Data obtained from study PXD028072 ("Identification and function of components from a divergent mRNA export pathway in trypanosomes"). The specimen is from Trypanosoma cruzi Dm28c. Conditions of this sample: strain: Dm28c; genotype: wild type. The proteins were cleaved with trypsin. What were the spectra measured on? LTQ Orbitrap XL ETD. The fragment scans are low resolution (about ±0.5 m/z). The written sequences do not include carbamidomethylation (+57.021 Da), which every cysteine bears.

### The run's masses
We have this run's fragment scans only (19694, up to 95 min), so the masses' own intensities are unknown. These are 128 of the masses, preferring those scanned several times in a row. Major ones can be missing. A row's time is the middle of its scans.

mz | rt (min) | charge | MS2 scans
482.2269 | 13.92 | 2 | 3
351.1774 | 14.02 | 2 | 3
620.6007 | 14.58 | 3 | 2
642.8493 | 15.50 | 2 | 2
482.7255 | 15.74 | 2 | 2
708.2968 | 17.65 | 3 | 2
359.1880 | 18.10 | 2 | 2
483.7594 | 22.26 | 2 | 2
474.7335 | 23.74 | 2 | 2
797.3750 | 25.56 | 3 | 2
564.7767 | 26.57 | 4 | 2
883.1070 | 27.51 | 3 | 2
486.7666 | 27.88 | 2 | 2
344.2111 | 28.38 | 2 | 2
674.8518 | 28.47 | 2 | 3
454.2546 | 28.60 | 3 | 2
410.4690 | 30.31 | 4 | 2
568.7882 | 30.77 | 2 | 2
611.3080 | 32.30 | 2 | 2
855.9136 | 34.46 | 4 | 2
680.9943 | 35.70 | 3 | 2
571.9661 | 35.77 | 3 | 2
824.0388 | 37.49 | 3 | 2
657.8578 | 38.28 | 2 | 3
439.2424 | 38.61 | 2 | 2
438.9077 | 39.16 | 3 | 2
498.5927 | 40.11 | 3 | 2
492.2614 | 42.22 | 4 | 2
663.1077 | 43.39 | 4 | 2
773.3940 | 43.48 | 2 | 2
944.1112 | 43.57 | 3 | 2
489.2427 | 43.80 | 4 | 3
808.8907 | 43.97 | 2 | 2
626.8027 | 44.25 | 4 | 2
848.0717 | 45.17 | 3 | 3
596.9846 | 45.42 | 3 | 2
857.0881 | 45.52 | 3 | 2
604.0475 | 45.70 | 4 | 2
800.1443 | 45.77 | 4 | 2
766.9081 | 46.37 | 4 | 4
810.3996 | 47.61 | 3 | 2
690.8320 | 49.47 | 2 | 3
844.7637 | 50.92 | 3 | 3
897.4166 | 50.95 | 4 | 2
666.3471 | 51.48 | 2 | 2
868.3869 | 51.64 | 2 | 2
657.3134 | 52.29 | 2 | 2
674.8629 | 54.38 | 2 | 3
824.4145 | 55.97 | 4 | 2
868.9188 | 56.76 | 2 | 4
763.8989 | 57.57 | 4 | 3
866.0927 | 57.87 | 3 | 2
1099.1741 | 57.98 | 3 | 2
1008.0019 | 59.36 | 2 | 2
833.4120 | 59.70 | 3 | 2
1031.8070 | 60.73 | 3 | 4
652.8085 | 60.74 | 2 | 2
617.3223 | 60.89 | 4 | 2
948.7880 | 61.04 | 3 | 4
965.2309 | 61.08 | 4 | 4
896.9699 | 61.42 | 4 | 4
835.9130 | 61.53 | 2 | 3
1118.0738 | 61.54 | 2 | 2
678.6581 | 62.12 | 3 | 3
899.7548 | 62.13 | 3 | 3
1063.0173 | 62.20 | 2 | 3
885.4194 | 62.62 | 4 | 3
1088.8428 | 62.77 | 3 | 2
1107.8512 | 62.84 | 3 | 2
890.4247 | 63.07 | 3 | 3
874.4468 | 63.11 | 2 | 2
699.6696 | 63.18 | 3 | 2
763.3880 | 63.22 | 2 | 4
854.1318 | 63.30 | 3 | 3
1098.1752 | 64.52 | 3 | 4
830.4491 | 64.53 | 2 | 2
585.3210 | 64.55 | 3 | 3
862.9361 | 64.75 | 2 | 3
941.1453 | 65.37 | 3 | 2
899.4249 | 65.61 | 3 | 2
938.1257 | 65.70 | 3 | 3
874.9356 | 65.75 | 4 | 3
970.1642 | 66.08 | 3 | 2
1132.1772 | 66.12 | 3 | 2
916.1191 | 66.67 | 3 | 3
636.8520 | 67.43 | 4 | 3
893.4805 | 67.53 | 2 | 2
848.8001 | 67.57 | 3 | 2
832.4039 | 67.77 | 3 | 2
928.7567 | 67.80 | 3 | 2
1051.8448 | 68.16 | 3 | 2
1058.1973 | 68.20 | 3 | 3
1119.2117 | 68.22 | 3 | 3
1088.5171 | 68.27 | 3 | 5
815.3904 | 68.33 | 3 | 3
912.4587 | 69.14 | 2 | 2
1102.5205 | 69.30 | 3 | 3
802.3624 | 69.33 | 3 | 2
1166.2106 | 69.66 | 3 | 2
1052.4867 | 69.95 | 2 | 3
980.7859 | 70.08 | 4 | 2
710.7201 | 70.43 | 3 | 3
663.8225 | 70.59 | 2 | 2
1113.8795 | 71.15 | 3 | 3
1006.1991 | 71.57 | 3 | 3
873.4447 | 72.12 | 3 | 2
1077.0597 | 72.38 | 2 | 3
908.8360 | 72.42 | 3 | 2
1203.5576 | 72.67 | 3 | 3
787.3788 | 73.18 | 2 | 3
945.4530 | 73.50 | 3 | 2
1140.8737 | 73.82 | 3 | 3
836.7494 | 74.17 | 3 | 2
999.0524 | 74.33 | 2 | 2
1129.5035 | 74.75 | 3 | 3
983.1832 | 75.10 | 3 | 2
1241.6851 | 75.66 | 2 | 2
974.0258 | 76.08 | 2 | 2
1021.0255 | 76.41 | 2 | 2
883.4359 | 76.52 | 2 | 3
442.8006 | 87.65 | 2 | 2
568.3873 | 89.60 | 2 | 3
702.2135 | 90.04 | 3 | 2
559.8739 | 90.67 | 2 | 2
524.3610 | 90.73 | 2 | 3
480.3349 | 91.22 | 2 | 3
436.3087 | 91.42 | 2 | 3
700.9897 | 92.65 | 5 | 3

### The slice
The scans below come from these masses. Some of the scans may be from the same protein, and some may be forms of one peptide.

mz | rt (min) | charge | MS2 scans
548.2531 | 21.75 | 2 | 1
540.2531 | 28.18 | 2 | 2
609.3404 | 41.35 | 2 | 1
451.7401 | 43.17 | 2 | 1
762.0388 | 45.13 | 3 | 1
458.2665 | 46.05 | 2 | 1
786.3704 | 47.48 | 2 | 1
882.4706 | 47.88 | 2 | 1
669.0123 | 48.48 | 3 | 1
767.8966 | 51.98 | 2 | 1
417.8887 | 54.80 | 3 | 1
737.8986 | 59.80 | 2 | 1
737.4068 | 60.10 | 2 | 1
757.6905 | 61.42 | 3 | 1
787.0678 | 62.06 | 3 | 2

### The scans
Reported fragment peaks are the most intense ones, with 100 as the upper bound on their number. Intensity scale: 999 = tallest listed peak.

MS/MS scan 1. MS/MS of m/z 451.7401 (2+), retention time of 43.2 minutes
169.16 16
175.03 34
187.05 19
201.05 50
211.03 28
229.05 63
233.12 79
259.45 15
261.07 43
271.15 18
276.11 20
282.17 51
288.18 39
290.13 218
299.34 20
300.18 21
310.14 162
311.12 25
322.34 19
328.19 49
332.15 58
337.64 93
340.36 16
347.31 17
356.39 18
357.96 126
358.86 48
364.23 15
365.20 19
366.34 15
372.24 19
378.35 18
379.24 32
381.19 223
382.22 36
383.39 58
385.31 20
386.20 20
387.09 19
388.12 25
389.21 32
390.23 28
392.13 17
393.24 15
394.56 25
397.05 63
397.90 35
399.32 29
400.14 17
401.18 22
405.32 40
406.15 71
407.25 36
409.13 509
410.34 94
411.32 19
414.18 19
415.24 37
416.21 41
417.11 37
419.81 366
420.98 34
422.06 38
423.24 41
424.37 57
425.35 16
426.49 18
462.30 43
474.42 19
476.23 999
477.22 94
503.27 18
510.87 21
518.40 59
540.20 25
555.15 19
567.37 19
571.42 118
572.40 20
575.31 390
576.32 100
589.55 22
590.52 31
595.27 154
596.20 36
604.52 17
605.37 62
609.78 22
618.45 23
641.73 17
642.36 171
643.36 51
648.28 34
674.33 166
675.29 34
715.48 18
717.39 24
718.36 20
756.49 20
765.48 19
Peak identities: y1 = 175.03 | y2 = 290.13 | y3 = 476.23 | y4 = 575.31 | y5 = 674.33 | y5++ = 337.64 | b2 = 229.05 | b3 = 328.19 | b2-H2O = 211.03 | b3-H2O = 310.14 | b4-H2O = 409.13 | b5-H2O = 595.27 | a2 = 201.05 | a3 = 300.18 | y3 M+1 = 477.22 | y4 M+1 = 576.32 | b5-H2O M+1 = 596.20 | y5 M+1 = 675.29
Top candidate: EVVVWDR (confidence 0.95)

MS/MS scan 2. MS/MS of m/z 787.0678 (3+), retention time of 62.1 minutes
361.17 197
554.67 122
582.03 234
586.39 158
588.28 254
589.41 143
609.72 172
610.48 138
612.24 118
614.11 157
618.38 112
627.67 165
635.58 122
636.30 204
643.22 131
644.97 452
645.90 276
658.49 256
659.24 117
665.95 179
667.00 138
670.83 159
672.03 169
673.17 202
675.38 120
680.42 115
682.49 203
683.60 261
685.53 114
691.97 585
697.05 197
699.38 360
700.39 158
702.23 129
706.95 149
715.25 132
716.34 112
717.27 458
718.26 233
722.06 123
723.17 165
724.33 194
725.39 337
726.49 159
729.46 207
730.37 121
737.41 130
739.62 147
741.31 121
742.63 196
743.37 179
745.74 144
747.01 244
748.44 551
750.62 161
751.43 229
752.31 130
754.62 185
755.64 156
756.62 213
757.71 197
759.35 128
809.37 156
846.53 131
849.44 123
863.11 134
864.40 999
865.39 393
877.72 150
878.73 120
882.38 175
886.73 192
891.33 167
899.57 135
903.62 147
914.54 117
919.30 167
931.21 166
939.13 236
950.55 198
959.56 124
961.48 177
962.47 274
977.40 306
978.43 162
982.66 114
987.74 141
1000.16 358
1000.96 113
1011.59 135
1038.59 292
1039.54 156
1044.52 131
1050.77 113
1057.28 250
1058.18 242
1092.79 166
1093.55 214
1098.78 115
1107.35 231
Peak identities: y3 = 361.17 | y5 = 588.28 | y6 = 717.27 | y7 = 864.40 | y8 = 977.40 | b7 = 725.39 | b10 = 1038.59 | b13++ = 691.97 | b14++ = 748.44 | b17++ = 950.55 | b18++ = 1000.16 | y6 M+1 = 718.26 | b7 M+1 = 726.49 | y7 M+1 = 865.39 | y8 M+1 = 978.43 | b10 M+1 = 1039.54
Top candidate: IDGSRPVDVVSQEIFEQVDAR (confidence 0.99)

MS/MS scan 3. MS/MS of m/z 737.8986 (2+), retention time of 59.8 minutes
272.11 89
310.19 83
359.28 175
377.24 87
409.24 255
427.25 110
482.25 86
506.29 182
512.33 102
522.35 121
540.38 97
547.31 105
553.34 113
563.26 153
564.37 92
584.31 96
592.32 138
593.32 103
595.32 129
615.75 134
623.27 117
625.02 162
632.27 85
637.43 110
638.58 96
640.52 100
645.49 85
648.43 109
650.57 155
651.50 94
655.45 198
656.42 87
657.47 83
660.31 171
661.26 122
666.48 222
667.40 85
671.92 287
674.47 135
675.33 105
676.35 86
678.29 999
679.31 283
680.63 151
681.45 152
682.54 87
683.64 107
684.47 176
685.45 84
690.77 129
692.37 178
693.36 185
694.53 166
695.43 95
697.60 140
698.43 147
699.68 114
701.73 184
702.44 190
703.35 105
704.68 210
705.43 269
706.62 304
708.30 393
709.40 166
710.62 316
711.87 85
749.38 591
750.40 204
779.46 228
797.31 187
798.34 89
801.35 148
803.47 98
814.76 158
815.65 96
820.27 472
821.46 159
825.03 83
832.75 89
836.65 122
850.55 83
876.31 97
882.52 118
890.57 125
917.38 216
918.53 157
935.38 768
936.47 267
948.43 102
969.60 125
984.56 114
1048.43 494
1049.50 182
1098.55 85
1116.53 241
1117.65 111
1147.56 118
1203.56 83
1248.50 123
Peak identities: y2 = 272.11 | y3 = 359.28 | y4 = 506.29 | y5 = 563.26 | y6 = 678.29 | y7 = 749.38 | y8 = 820.27 | y9 = 935.38 | y10 = 1048.43 | y11 = 1147.56 | y12 = 1248.50 | b4 = 427.25 | b5 = 540.38 | b6 = 655.45 | b8 = 797.31 | b10 = 969.60 | b11 = 1116.53 | b12 = 1203.56 | b3-H2O = 310.19 | b4-H2O = 409.24 | b5-H2O = 522.35 | b6-H2O = 637.43 | b7-H2O = 708.30 | b8-H2O = 779.46 | b11-H2O = 1098.55 | a5 = 512.33 | b6 M+1 = 656.42 | y6 M+1 = 679.31 | b7-H2O M+1 = 709.40 | y7 M+1 = 750.40 | b8 M+1 = 798.34 | y8 M+1 = 821.46 | y9 M+1 = 936.47 | y10 M+1 = 1049.50 | b11 M+1 = 1117.65
Top candidate: ILTVLDAAN[Deamidated]GFSPR (confidence 0.90)

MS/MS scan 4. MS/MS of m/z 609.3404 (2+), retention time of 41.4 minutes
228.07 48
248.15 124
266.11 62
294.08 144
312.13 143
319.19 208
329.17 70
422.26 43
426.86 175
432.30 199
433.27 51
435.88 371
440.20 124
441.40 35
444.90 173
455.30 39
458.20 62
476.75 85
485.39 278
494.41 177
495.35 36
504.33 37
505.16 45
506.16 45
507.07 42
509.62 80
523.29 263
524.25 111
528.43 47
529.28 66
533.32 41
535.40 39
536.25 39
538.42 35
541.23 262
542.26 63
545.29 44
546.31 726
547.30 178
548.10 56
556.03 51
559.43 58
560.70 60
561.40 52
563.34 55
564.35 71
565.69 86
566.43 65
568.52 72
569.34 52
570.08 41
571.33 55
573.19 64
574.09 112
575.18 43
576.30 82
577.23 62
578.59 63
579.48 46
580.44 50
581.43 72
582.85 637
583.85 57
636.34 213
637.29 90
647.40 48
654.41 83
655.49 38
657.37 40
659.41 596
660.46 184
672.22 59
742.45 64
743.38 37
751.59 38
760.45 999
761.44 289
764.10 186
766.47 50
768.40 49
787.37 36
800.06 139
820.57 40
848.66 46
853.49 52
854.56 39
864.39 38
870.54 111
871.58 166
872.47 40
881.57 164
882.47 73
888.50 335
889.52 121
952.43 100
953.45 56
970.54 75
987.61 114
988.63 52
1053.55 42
Peak identities: y2 = 248.15 | y3 = 319.19 | y4 = 432.30 | y5 = 546.31 | y6 = 659.41 | y7 = 760.45 | y8 = 888.50 | y8++ = 444.90 | y9 = 987.61 | y9++ = 494.41 | b4 = 458.20 | y5-NH3 = 529.28 | y7-H2O = 742.45 | y8-H2O = 870.54 | y8-H2O++ = 435.88 | b3-H2O = 312.13 | b4-H2O = 440.20 | b5-H2O = 541.23 | b6-H2O = 654.41 | b7-H2O = 768.40 | b9-H2O = 952.43 | b10-H2O = 1053.55 | y4 M+1 = 433.27 | b4-H2O M+1 = 441.40 | y5 M+1 = 547.30 | b6-H2O M+1 = 655.49 | y6 M+1 = 660.46 | y7 M+1 = 761.44 | y8 M+1 = 889.52 | y9 M+1 = 988.63
Top candidate: ETVQTLNLATK (confidence 0.99)

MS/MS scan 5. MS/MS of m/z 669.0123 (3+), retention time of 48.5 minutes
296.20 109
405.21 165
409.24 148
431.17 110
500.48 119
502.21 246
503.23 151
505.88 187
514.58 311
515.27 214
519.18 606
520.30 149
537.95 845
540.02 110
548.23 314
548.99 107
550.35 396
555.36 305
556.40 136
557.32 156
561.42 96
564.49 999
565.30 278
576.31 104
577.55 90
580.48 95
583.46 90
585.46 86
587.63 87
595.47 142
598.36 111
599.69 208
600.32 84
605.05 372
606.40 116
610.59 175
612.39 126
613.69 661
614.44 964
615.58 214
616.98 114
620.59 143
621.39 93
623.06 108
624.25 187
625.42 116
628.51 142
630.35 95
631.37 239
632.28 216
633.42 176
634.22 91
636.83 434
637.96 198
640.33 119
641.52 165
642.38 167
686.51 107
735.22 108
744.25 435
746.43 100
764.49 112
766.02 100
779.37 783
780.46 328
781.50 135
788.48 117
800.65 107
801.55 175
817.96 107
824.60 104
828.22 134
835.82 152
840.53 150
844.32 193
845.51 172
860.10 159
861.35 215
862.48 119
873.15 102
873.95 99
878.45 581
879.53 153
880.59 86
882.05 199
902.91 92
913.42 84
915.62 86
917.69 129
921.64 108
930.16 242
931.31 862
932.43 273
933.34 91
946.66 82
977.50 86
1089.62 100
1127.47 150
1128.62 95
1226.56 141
Peak identities: y4 = 405.21 | y5 = 519.18 | y7 = 779.37 | y8 = 878.45 | y9 = 977.50 | y10++ = 537.95 | y17++ = 902.91 | y18++ = 946.66 | b5 = 515.27 | b6 = 630.35 | b9 = 931.31 | b10++ = 514.58 | b11 = 1127.47 | b11++ = 564.49 | b12 = 1226.56 | b12++ = 613.69 | b14++ = 744.25 | b17++ = 873.15 | b18++ = 930.16 | y5-NH3 = 502.21 | b9-H2O = 913.42 | b11-H2O++ = 555.36 | y5 M+1 = 520.30 | y7 M+1 = 780.46 | y8 M+1 = 879.53 | b9 M+1 = 932.43 | b11 M+1 = 1128.62
Top candidate: ISVSKDDDAPVVLFNSGNK (confidence 0.95)

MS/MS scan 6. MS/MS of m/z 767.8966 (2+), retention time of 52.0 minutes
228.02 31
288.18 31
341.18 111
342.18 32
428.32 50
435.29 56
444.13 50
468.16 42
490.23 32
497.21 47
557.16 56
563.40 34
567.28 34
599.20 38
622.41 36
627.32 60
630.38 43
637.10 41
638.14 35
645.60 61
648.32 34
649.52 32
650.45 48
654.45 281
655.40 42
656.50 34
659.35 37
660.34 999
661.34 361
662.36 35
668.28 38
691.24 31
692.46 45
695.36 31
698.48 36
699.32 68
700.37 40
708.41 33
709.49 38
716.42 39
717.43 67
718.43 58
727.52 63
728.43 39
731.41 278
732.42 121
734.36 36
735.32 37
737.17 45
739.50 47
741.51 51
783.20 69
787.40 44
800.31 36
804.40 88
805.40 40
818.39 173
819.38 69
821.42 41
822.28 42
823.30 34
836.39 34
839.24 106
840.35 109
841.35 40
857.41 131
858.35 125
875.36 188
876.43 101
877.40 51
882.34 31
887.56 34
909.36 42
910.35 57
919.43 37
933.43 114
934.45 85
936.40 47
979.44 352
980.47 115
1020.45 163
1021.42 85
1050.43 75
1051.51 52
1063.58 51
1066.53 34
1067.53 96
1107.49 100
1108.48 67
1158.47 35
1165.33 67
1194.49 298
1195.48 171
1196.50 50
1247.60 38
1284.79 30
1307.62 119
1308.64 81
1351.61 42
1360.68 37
Peak identities: y2 = 288.18 | y3 = 435.29 | y4 = 563.40 | y5 = 660.34 | y6 = 731.41 | y7 = 818.39 | y8 = 933.43 | y9 = 1020.45 | y10 = 1107.49 | y11 = 1194.49 | y12 = 1307.62 | y12++ = 654.45 | b2 = 228.02 | b3 = 341.18 | b4 = 428.32 | b7 = 717.43 | b8 = 804.40 | b9 = 875.36 | b12 = 1247.60 | b13 = 1360.68 | y7-H2O = 800.31 | b5-H2O = 497.21 | b7-H2O = 699.32 | b8-NH3 = 787.40 | b9-H2O = 857.41 | y5 M+1 = 661.34 | y6 M+1 = 732.42 | b8 M+1 = 805.40 | y7 M+1 = 819.38 | b9 M+1 = 876.43 | y8 M+1 = 934.45 | y9 M+1 = 1021.42 | y10 M+1 = 1108.48 | y11 M+1 = 1195.48 | y12 M+1 = 1308.64
Top candidate: NIISSSDSAPQFLR (confidence 0.99)

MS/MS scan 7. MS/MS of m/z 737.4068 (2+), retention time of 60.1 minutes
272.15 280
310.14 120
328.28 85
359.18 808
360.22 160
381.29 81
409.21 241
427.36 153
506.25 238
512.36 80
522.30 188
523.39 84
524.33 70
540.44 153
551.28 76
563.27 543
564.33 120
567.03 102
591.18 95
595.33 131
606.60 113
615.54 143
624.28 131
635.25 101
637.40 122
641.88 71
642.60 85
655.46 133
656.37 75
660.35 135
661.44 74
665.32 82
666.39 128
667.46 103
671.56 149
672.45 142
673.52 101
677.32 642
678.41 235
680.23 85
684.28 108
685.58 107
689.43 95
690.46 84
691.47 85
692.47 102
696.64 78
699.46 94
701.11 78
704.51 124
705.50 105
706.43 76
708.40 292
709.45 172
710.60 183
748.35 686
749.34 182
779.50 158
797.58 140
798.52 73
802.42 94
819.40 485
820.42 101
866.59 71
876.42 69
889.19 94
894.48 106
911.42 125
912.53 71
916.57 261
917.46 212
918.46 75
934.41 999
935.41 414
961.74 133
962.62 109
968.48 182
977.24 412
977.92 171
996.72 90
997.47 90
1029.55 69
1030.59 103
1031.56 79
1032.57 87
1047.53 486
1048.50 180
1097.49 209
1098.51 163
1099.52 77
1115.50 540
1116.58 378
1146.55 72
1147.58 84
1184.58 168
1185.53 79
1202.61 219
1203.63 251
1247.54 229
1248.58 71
Compared with scan 3, this peptide measures about 0.98 Da lighter. The peaks in common include that scan's b4, b5, b6, y2, y3, y4 and y5.
Peak identities: y2 = 272.15 | y3 = 359.18 | y4 = 506.25 | y5 = 563.27 | y6 = 677.32 | y7 = 748.35 | y8 = 819.40 | y9 = 934.41 | y10 = 1047.53 | y11 = 1146.55 | y12 = 1247.54 | y12++ = 624.28 | b3 = 328.28 | b4 = 427.36 | b5 = 540.44 | b6 = 655.46 | b9 = 911.42 | b10 = 968.48 | b11 = 1115.50 | b12 = 1202.61 | y10-H2O = 1029.55 | b3-H2O = 310.14 | b4-H2O = 409.21 | b5-H2O = 522.30 | b6-H2O = 637.40 | b7-H2O = 708.40 | b8-H2O = 779.50 | b9-NH3 = 894.48 | b11-H2O = 1097.49 | b12-H2O = 1184.58 | a5 = 512.36 | y3 M+1 = 360.22 | b5-H2O M+1 = 523.39 | y5 M+1 = 564.33 | b6 M+1 = 656.37 | y6 M+1 = 678.41 | b7-H2O M+1 = 709.45 | y7 M+1 = 749.34 | y8 M+1 = 820.42 | b9 M+1 = 912.53 | y9 M+1 = 935.41 | y10 M+1 = 1048.50 | b11 M+1 = 1116.58 | y12 M+1 = 1248.58
Top candidate: ILTVLDAANGFSPR (confidence 0.99)

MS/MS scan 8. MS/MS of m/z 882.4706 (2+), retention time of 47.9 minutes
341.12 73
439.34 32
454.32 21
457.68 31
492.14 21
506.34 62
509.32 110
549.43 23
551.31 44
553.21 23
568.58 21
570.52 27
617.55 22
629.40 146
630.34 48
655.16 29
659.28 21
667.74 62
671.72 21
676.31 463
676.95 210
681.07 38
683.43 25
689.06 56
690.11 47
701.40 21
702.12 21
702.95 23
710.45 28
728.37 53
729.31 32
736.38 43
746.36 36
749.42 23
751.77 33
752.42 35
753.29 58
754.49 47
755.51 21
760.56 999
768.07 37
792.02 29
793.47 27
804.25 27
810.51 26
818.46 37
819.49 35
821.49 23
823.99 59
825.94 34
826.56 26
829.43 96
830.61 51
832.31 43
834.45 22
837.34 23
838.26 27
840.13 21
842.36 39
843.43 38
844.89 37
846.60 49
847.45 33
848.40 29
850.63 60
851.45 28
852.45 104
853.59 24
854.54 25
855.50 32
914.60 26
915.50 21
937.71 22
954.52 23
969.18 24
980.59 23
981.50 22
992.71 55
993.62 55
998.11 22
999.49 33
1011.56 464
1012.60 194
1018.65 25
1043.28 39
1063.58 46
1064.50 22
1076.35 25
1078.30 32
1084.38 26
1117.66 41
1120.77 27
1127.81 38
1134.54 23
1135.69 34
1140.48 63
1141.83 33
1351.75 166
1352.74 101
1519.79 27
Peak identities: y6 = 659.28 | y7 = 746.36 | y9 = 914.60 | y10 = 1011.56 | y13 = 1351.75 | y13++ = 676.31 | y15 = 1519.79 | y15++ = 760.56 | b7 = 753.29 | y7-H2O = 728.37 | y10-H2O = 993.62 | b5-H2O = 492.14 | b7-NH3 = 736.38 | b8-H2O = 832.31 | y10 M+1 = 1012.60 | y13 M+1 = 1352.74
Top candidate: LMPAPNEPPASNTILAK (confidence 0.50) or LMPAPNEPPASNTIIAK (confidence 0.50)
Leucine and isoleucine cannot be told apart here.

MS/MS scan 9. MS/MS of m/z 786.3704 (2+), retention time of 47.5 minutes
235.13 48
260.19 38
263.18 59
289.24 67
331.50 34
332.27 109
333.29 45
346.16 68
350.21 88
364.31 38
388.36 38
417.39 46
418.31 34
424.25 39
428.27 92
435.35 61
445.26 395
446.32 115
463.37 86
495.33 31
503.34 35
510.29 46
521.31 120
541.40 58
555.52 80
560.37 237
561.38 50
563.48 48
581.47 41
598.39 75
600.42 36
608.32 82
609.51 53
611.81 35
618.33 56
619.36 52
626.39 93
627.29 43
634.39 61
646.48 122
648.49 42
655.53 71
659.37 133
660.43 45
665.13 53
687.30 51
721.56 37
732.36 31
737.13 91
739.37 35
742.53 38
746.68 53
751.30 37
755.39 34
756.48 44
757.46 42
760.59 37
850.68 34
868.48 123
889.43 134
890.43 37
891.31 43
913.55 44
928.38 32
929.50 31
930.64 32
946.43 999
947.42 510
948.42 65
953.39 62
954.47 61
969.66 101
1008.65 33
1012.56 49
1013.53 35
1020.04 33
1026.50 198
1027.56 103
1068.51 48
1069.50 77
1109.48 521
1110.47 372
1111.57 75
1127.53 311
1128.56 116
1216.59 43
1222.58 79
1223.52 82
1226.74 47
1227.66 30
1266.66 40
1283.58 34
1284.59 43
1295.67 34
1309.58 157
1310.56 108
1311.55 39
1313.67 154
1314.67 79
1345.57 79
Peak identities: y2 = 289.24 | y4 = 445.26 | y5 = 560.37 | y6 = 659.37 | y8 = 889.43 | y9 = 946.43 | y10 = 1109.48 | y11 = 1222.58 | y12 = 1309.58 | y13++ = 737.13 | b2 = 263.18 | b3 = 350.21 | b4 = 463.37 | b5 = 626.39 | b8 = 913.55 | b9 = 1012.56 | b10 = 1127.53 | b12 = 1283.58 | y4-NH3 = 428.27 | y7-H2O = 756.48 | y9-H2O = 928.38 | y12-H2O++ = 646.48 | b3-H2O = 332.27 | b5-H2O = 608.32 | a2 = 235.13 | a4 = 435.35 | a5 = 598.39 | y4 M+1 = 446.32 | y5 M+1 = 561.38 | b5 M+1 = 627.29 | y6 M+1 = 660.43 | y8 M+1 = 890.43 | y9 M+1 = 947.42 | b9 M+1 = 1013.53 | y10 M+1 = 1110.47 | b10 M+1 = 1128.56 | y12 M+1 = 1310.56
Top candidate: VYSLYGDDVDGVNR (confidence 0.99)

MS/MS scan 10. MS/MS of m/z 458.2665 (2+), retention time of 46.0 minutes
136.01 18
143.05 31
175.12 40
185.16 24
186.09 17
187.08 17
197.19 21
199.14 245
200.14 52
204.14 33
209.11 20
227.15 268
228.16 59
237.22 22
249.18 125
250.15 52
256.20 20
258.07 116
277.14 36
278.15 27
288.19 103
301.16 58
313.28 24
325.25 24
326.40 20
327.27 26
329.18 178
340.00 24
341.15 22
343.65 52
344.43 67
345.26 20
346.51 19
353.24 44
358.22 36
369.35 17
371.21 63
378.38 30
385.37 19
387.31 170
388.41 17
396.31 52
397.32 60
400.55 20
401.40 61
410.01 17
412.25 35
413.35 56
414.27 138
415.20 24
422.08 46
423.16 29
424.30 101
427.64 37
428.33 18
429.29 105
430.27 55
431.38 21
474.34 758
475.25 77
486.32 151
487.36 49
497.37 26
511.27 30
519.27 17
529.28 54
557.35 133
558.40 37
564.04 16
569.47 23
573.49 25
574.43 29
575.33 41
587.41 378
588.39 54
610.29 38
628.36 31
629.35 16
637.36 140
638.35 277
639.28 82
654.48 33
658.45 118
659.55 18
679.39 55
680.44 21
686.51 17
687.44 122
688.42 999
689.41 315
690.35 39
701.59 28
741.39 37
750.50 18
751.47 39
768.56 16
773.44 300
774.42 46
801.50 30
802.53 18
Peak identities: y1 = 175.12 | y2 = 288.19 | y3 = 387.31 | y4 = 474.34 | y5 = 587.41 | y6 = 658.45 | y7 = 773.44 | b2 = 143.05 | b3 = 258.07 | b4 = 329.18 | b6 = 529.28 | b7 = 628.36 | b8 = 741.39 | y5-H2O = 569.47 | b5-H2O = 424.30 | b6-H2O = 511.27 | y3 M+1 = 388.41 | y4 M+1 = 475.25 | y5 M+1 = 588.39 | b7 M+1 = 629.35 | y6 M+1 = 659.55 | y7 M+1 = 774.42
Top candidate: AADALSVLR (confidence 0.99)

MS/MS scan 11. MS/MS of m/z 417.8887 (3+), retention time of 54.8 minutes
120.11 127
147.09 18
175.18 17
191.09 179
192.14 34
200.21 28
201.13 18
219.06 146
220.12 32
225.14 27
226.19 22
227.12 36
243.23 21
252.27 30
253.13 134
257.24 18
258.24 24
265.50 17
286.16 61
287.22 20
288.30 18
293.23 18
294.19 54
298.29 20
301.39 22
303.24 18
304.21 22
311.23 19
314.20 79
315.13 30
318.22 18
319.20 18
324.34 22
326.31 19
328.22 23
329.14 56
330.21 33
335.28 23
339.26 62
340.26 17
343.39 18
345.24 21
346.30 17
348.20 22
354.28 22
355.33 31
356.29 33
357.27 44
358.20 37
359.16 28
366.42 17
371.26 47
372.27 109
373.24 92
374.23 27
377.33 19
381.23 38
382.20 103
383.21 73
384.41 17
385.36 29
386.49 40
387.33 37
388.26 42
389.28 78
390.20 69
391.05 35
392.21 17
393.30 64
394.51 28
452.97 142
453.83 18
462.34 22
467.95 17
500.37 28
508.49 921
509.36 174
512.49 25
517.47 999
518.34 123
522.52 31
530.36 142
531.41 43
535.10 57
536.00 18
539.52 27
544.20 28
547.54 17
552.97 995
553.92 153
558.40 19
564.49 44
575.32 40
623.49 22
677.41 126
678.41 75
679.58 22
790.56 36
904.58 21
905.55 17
Peak identities: y2 = 294.19 | y3 = 393.30 | y4 = 530.36 | y5 = 677.41 | y6 = 790.56 | y7 = 904.58 | y7++ = 452.97 | y8++ = 517.47 | y9++ = 552.97 | b2 = 219.06 | b3 = 348.20 | b4 = 462.34 | b5 = 575.32 | y8-H2O++ = 508.49 | a2 = 191.09 | imm F = 120.11 | y4 M+1 = 531.41
Top candidate: FAENIFHVFK (confidence 0.99)

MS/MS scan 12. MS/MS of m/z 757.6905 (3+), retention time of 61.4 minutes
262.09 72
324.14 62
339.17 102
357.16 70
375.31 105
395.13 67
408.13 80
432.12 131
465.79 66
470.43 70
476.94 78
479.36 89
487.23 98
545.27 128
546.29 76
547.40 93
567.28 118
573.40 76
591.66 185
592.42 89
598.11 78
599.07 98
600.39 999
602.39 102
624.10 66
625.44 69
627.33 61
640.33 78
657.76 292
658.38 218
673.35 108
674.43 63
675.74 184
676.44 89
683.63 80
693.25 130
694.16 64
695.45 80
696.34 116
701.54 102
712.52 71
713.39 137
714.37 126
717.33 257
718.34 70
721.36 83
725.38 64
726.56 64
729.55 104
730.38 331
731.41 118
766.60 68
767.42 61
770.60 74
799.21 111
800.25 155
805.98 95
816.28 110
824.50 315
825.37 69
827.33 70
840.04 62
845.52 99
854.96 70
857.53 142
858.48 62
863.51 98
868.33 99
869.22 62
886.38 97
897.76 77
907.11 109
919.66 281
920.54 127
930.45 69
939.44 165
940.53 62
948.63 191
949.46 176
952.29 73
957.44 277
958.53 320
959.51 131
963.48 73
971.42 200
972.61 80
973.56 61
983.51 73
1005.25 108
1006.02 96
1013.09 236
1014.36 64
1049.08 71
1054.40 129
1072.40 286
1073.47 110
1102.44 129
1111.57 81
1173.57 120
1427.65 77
Peak identities: y2 = 262.09 | y3 = 375.31 | y5 = 602.39 | y6 = 717.33 | y7 = 845.52 | y8++ = 487.23 | y9 = 1102.44 | y10++ = 600.39 | y11++ = 657.76 | y12++ = 693.25 | y14++ = 824.50 | y16++ = 948.63 | y17++ = 1013.09 | b5 = 624.10 | b7 = 886.38 | b8 = 957.44 | b9 = 1072.40 | b18++ = 1049.08 | y3-H2O = 357.16 | b6-H2O = 721.36 | b7-H2O = 868.33 | b8-H2O or y16-H2O++ = 939.44 | y6 M+1 = 718.34 | b7-H2O M+1 = 869.22 | b9 M+1 = 1073.47
Top candidate: FVETFDFADPEQQDQVISR (confidence 0.99)

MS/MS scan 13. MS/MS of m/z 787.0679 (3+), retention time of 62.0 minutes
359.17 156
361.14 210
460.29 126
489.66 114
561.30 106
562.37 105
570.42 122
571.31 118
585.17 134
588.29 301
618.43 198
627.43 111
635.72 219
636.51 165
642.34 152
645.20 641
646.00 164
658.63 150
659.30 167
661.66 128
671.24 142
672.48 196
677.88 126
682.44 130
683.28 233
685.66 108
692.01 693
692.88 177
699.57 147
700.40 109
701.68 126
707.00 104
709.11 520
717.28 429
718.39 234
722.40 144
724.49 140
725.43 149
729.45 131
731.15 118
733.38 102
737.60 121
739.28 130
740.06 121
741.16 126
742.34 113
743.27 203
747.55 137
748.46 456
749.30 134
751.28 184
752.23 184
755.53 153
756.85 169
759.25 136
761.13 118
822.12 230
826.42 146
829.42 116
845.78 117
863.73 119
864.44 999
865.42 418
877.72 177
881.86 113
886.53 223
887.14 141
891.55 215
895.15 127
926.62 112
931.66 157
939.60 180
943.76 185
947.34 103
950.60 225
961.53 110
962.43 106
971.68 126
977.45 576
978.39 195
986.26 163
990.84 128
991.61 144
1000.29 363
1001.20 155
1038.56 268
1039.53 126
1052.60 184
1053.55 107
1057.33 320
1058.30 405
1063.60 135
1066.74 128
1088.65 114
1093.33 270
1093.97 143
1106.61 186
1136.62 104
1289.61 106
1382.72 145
The same precursor as scan 2 and at about the same time. Shared peaks include scan 2's b14++, b17++, b18++, y3, y5, y6, y7 and y8.
Peak identities: y3 = 361.14 | y4 = 460.29 | y5 = 588.29 | y6 = 717.28 | y7 = 864.44 | y8 = 977.45 | y9 = 1106.61 | b7 = 725.43 | b10 = 1038.56 | b12++ = 627.43 | b13 = 1382.72 | b13++ = 692.01 | b14++ = 748.46 | b15++ = 822.12 | b16++ = 886.53 | b17++ = 950.60 | b18++ = 1000.29 | b19++ = 1057.33 | y6 M+1 = 718.39 | y7 M+1 = 865.42 | y8 M+1 = 978.39 | b10 M+1 = 1039.53
Top candidate: IDGSRPVDVVSQEIFEQVDAR (confidence 0.99)

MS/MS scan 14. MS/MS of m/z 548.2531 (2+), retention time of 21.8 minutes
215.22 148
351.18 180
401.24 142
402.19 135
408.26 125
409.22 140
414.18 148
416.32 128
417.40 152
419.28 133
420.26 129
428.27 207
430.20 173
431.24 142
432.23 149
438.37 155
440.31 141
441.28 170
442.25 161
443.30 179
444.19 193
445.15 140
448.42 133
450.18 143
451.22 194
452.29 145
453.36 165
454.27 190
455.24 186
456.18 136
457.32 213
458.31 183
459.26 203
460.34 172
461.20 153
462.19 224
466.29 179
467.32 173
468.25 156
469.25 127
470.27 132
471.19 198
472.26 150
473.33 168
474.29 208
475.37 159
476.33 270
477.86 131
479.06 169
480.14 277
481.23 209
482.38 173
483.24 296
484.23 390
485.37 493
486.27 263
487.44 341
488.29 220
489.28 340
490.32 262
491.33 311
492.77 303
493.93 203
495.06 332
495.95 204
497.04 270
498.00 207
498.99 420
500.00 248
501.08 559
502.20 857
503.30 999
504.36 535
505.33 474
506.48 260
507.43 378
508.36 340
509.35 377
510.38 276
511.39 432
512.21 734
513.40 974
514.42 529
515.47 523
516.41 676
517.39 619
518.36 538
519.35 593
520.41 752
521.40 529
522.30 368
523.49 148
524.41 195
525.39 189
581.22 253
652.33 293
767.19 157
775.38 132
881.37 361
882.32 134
Peak identities: y3 = 351.18 | y4 = 480.14 | y5 = 581.22 | y6 = 652.33 | y7 = 767.19 | y8 = 881.37 | b2 = 215.22 | b4 = 444.19 | y8 M+1 = 882.32
Top candidate: LTNDATEGM[Oxidation]K (confidence 0.90)

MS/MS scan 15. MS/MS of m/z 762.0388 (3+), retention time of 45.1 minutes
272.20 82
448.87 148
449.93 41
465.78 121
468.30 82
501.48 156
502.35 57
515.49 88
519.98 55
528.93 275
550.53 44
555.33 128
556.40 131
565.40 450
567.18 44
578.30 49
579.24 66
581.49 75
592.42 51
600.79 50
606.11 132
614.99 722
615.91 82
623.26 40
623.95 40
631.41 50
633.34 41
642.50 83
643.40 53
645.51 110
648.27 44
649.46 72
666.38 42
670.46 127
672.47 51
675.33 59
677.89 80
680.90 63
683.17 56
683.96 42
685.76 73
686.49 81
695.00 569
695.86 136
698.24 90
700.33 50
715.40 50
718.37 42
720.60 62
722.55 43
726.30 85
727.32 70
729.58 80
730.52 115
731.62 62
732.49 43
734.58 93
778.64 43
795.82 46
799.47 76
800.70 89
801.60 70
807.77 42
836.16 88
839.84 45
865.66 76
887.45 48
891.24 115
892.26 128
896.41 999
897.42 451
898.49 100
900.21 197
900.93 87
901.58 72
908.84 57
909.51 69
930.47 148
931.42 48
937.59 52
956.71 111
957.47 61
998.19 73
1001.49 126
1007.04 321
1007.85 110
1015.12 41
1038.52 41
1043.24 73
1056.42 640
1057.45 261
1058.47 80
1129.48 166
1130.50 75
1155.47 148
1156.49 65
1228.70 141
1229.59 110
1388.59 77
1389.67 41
Peak identities: y2 = 272.20 | y4 = 468.30 | y5 = 555.33 | y6 = 670.46 | y7 = 799.47 | y8 = 896.41 | y8++ = 448.87 | y9 = 1056.42 | y9++ = 528.93 | y10 = 1155.47 | y10++ = 578.30 | y11++ = 642.50 | y12++ = 677.89 | y18++ = 1015.12 | b6 = 730.52 | b8 = 930.47 | b8++ = 465.78 | b9 = 1001.49 | b9++ = 501.48 | b10 = 1129.48 | b10++ = 565.40 | b11 = 1228.70 | b11++ = 614.99 | b12 = 1388.59 | b12++ = 695.00 | b18++ = 1007.04 | y9-H2O = 1038.52 | b10-H2O++ = 556.40 | b13-H2O++ = 734.58 | b6 M+1 = 731.62 | y8 M+1 = 897.42 | b8 M+1 = 931.42 | y9 M+1 = 1057.45 | b10 M+1 = 1130.50 | y10 M+1 = 1156.49 | b11 M+1 = 1229.59 | b12 M+1 = 1389.67
Top candidate: VRPFTEAEAQVCPEDSPVPR (confidence 0.99)

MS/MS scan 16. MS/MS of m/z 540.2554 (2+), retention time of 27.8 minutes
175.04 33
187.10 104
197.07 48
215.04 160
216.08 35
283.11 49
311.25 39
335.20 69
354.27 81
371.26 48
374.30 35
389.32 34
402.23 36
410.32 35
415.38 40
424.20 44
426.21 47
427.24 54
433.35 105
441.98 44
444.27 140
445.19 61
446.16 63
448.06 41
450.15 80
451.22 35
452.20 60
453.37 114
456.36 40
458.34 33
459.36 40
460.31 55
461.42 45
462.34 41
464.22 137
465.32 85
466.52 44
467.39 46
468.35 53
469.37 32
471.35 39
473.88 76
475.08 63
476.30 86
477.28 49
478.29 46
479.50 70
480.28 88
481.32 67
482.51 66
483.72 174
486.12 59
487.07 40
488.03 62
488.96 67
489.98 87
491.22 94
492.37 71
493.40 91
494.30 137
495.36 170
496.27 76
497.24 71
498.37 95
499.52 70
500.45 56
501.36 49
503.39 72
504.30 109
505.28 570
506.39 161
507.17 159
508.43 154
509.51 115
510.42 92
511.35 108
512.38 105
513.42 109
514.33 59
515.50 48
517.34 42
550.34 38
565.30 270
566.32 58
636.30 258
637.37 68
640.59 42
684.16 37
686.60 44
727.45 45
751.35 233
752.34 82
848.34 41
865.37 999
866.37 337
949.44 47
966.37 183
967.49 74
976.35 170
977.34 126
Relative to scan 14, the neutral mass is about 16.00 Da lighter. Shared peaks include scan 14's b2 and b4. Moved by the same mass: scan 14's y3 to 335.20, y4 to 464.22, y5 to 565.30, y6 to 636.30, y7 to 751.35.
Peak identities: y3 = 335.20 | y4 = 464.22 | y5 = 565.30 | y6 = 636.30 | y7 = 751.35 | y8 = 865.37 | y8++ = 433.35 | y9 = 966.37 | y9++ = 483.72 | b2 = 215.04 | b4 = 444.27 | y4-H2O = 446.16 | y8-NH3 = 848.34 | y9-NH3 = 949.44 | b2-H2O = 197.07 | b3-H2O = 311.25 | b4-H2O = 426.21 | b4-NH3 = 427.24 | a2 = 187.10 | y5 M+1 = 566.32 | y6 M+1 = 637.37 | y7 M+1 = 752.34 | y8 M+1 = 866.37 | y9 M+1 = 967.49
Top candidate: LTNDATEGMK (confidence 0.99)

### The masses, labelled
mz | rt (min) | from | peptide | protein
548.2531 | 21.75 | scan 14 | LTNDATEGM[Oxidation]K | Kinesin-like protein (V5B6Q5)
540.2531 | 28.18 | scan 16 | LTNDATEGMK | Kinesin-like protein (V5B6Q5)
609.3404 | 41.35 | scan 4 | ETVQTLNLATK | Kinesin-like protein (V5B6Q5)
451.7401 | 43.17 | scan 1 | EVVVWDR | Kinesin-like protein (V5B6Q5)
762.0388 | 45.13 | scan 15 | VRPFTEAEAQVCPEDSPVPR | Kinesin-like protein (V5B6Q5)
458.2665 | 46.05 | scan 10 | AADALSVLR | Kinesin-like protein (V5B6Q5)
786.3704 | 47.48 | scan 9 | VYSLYGDDVDGVNR | Kinesin-like protein (V5B6Q5)
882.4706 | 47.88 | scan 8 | LMPAPNEPPASNTILAK (I or L uncertain) | Putative amino acid transporter (A0A2V2UGZ3)
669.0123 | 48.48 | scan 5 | ISVSKDDDAPVVLFNSGNK | Putative amino acid transporter (A0A2V2UGZ3)
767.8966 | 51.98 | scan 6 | NIISSSDSAPQFLR | Putative amino acid transporter (A0A2V2UGZ3)
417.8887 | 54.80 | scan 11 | FAENIFHVFK | Kinesin-like protein (V5B6Q5)
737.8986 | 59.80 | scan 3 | ILTVLDAAN[Deamidated]GFSPR | Kinesin-like protein (V5B6Q5)
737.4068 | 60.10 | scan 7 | ILTVLDAANGFSPR | Kinesin-like protein (V5B6Q5)
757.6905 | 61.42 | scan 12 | FVETFDFADPEQQDQVISR | Kinesin-like protein (V5B6Q5)
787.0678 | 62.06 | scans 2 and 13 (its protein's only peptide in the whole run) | IDGSRPVDVVSQEIFEQVDAR | Adenylate kinase (V5B6T5) (rests on one peptide)

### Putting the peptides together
- Scans 1, 3, 4, 7, 9, 10, 11, 12, 14, 15 and 16: 9 peptides of Kinesin-like protein (TCDM_02185, V5B6Q5). These scans cover residues 17-43, 46-59, 120-133, 139-148, 192-201, 213-221, 240-258 and 332-342 of its 621 residues.
- Scans 5, 6 and 8: 3 peptides of Putative amino acid transporter (C4B63_313g15, A0A2V2UGZ3). These scans cover residues 47-63, 179-192 and 255-273 of its 517 residues.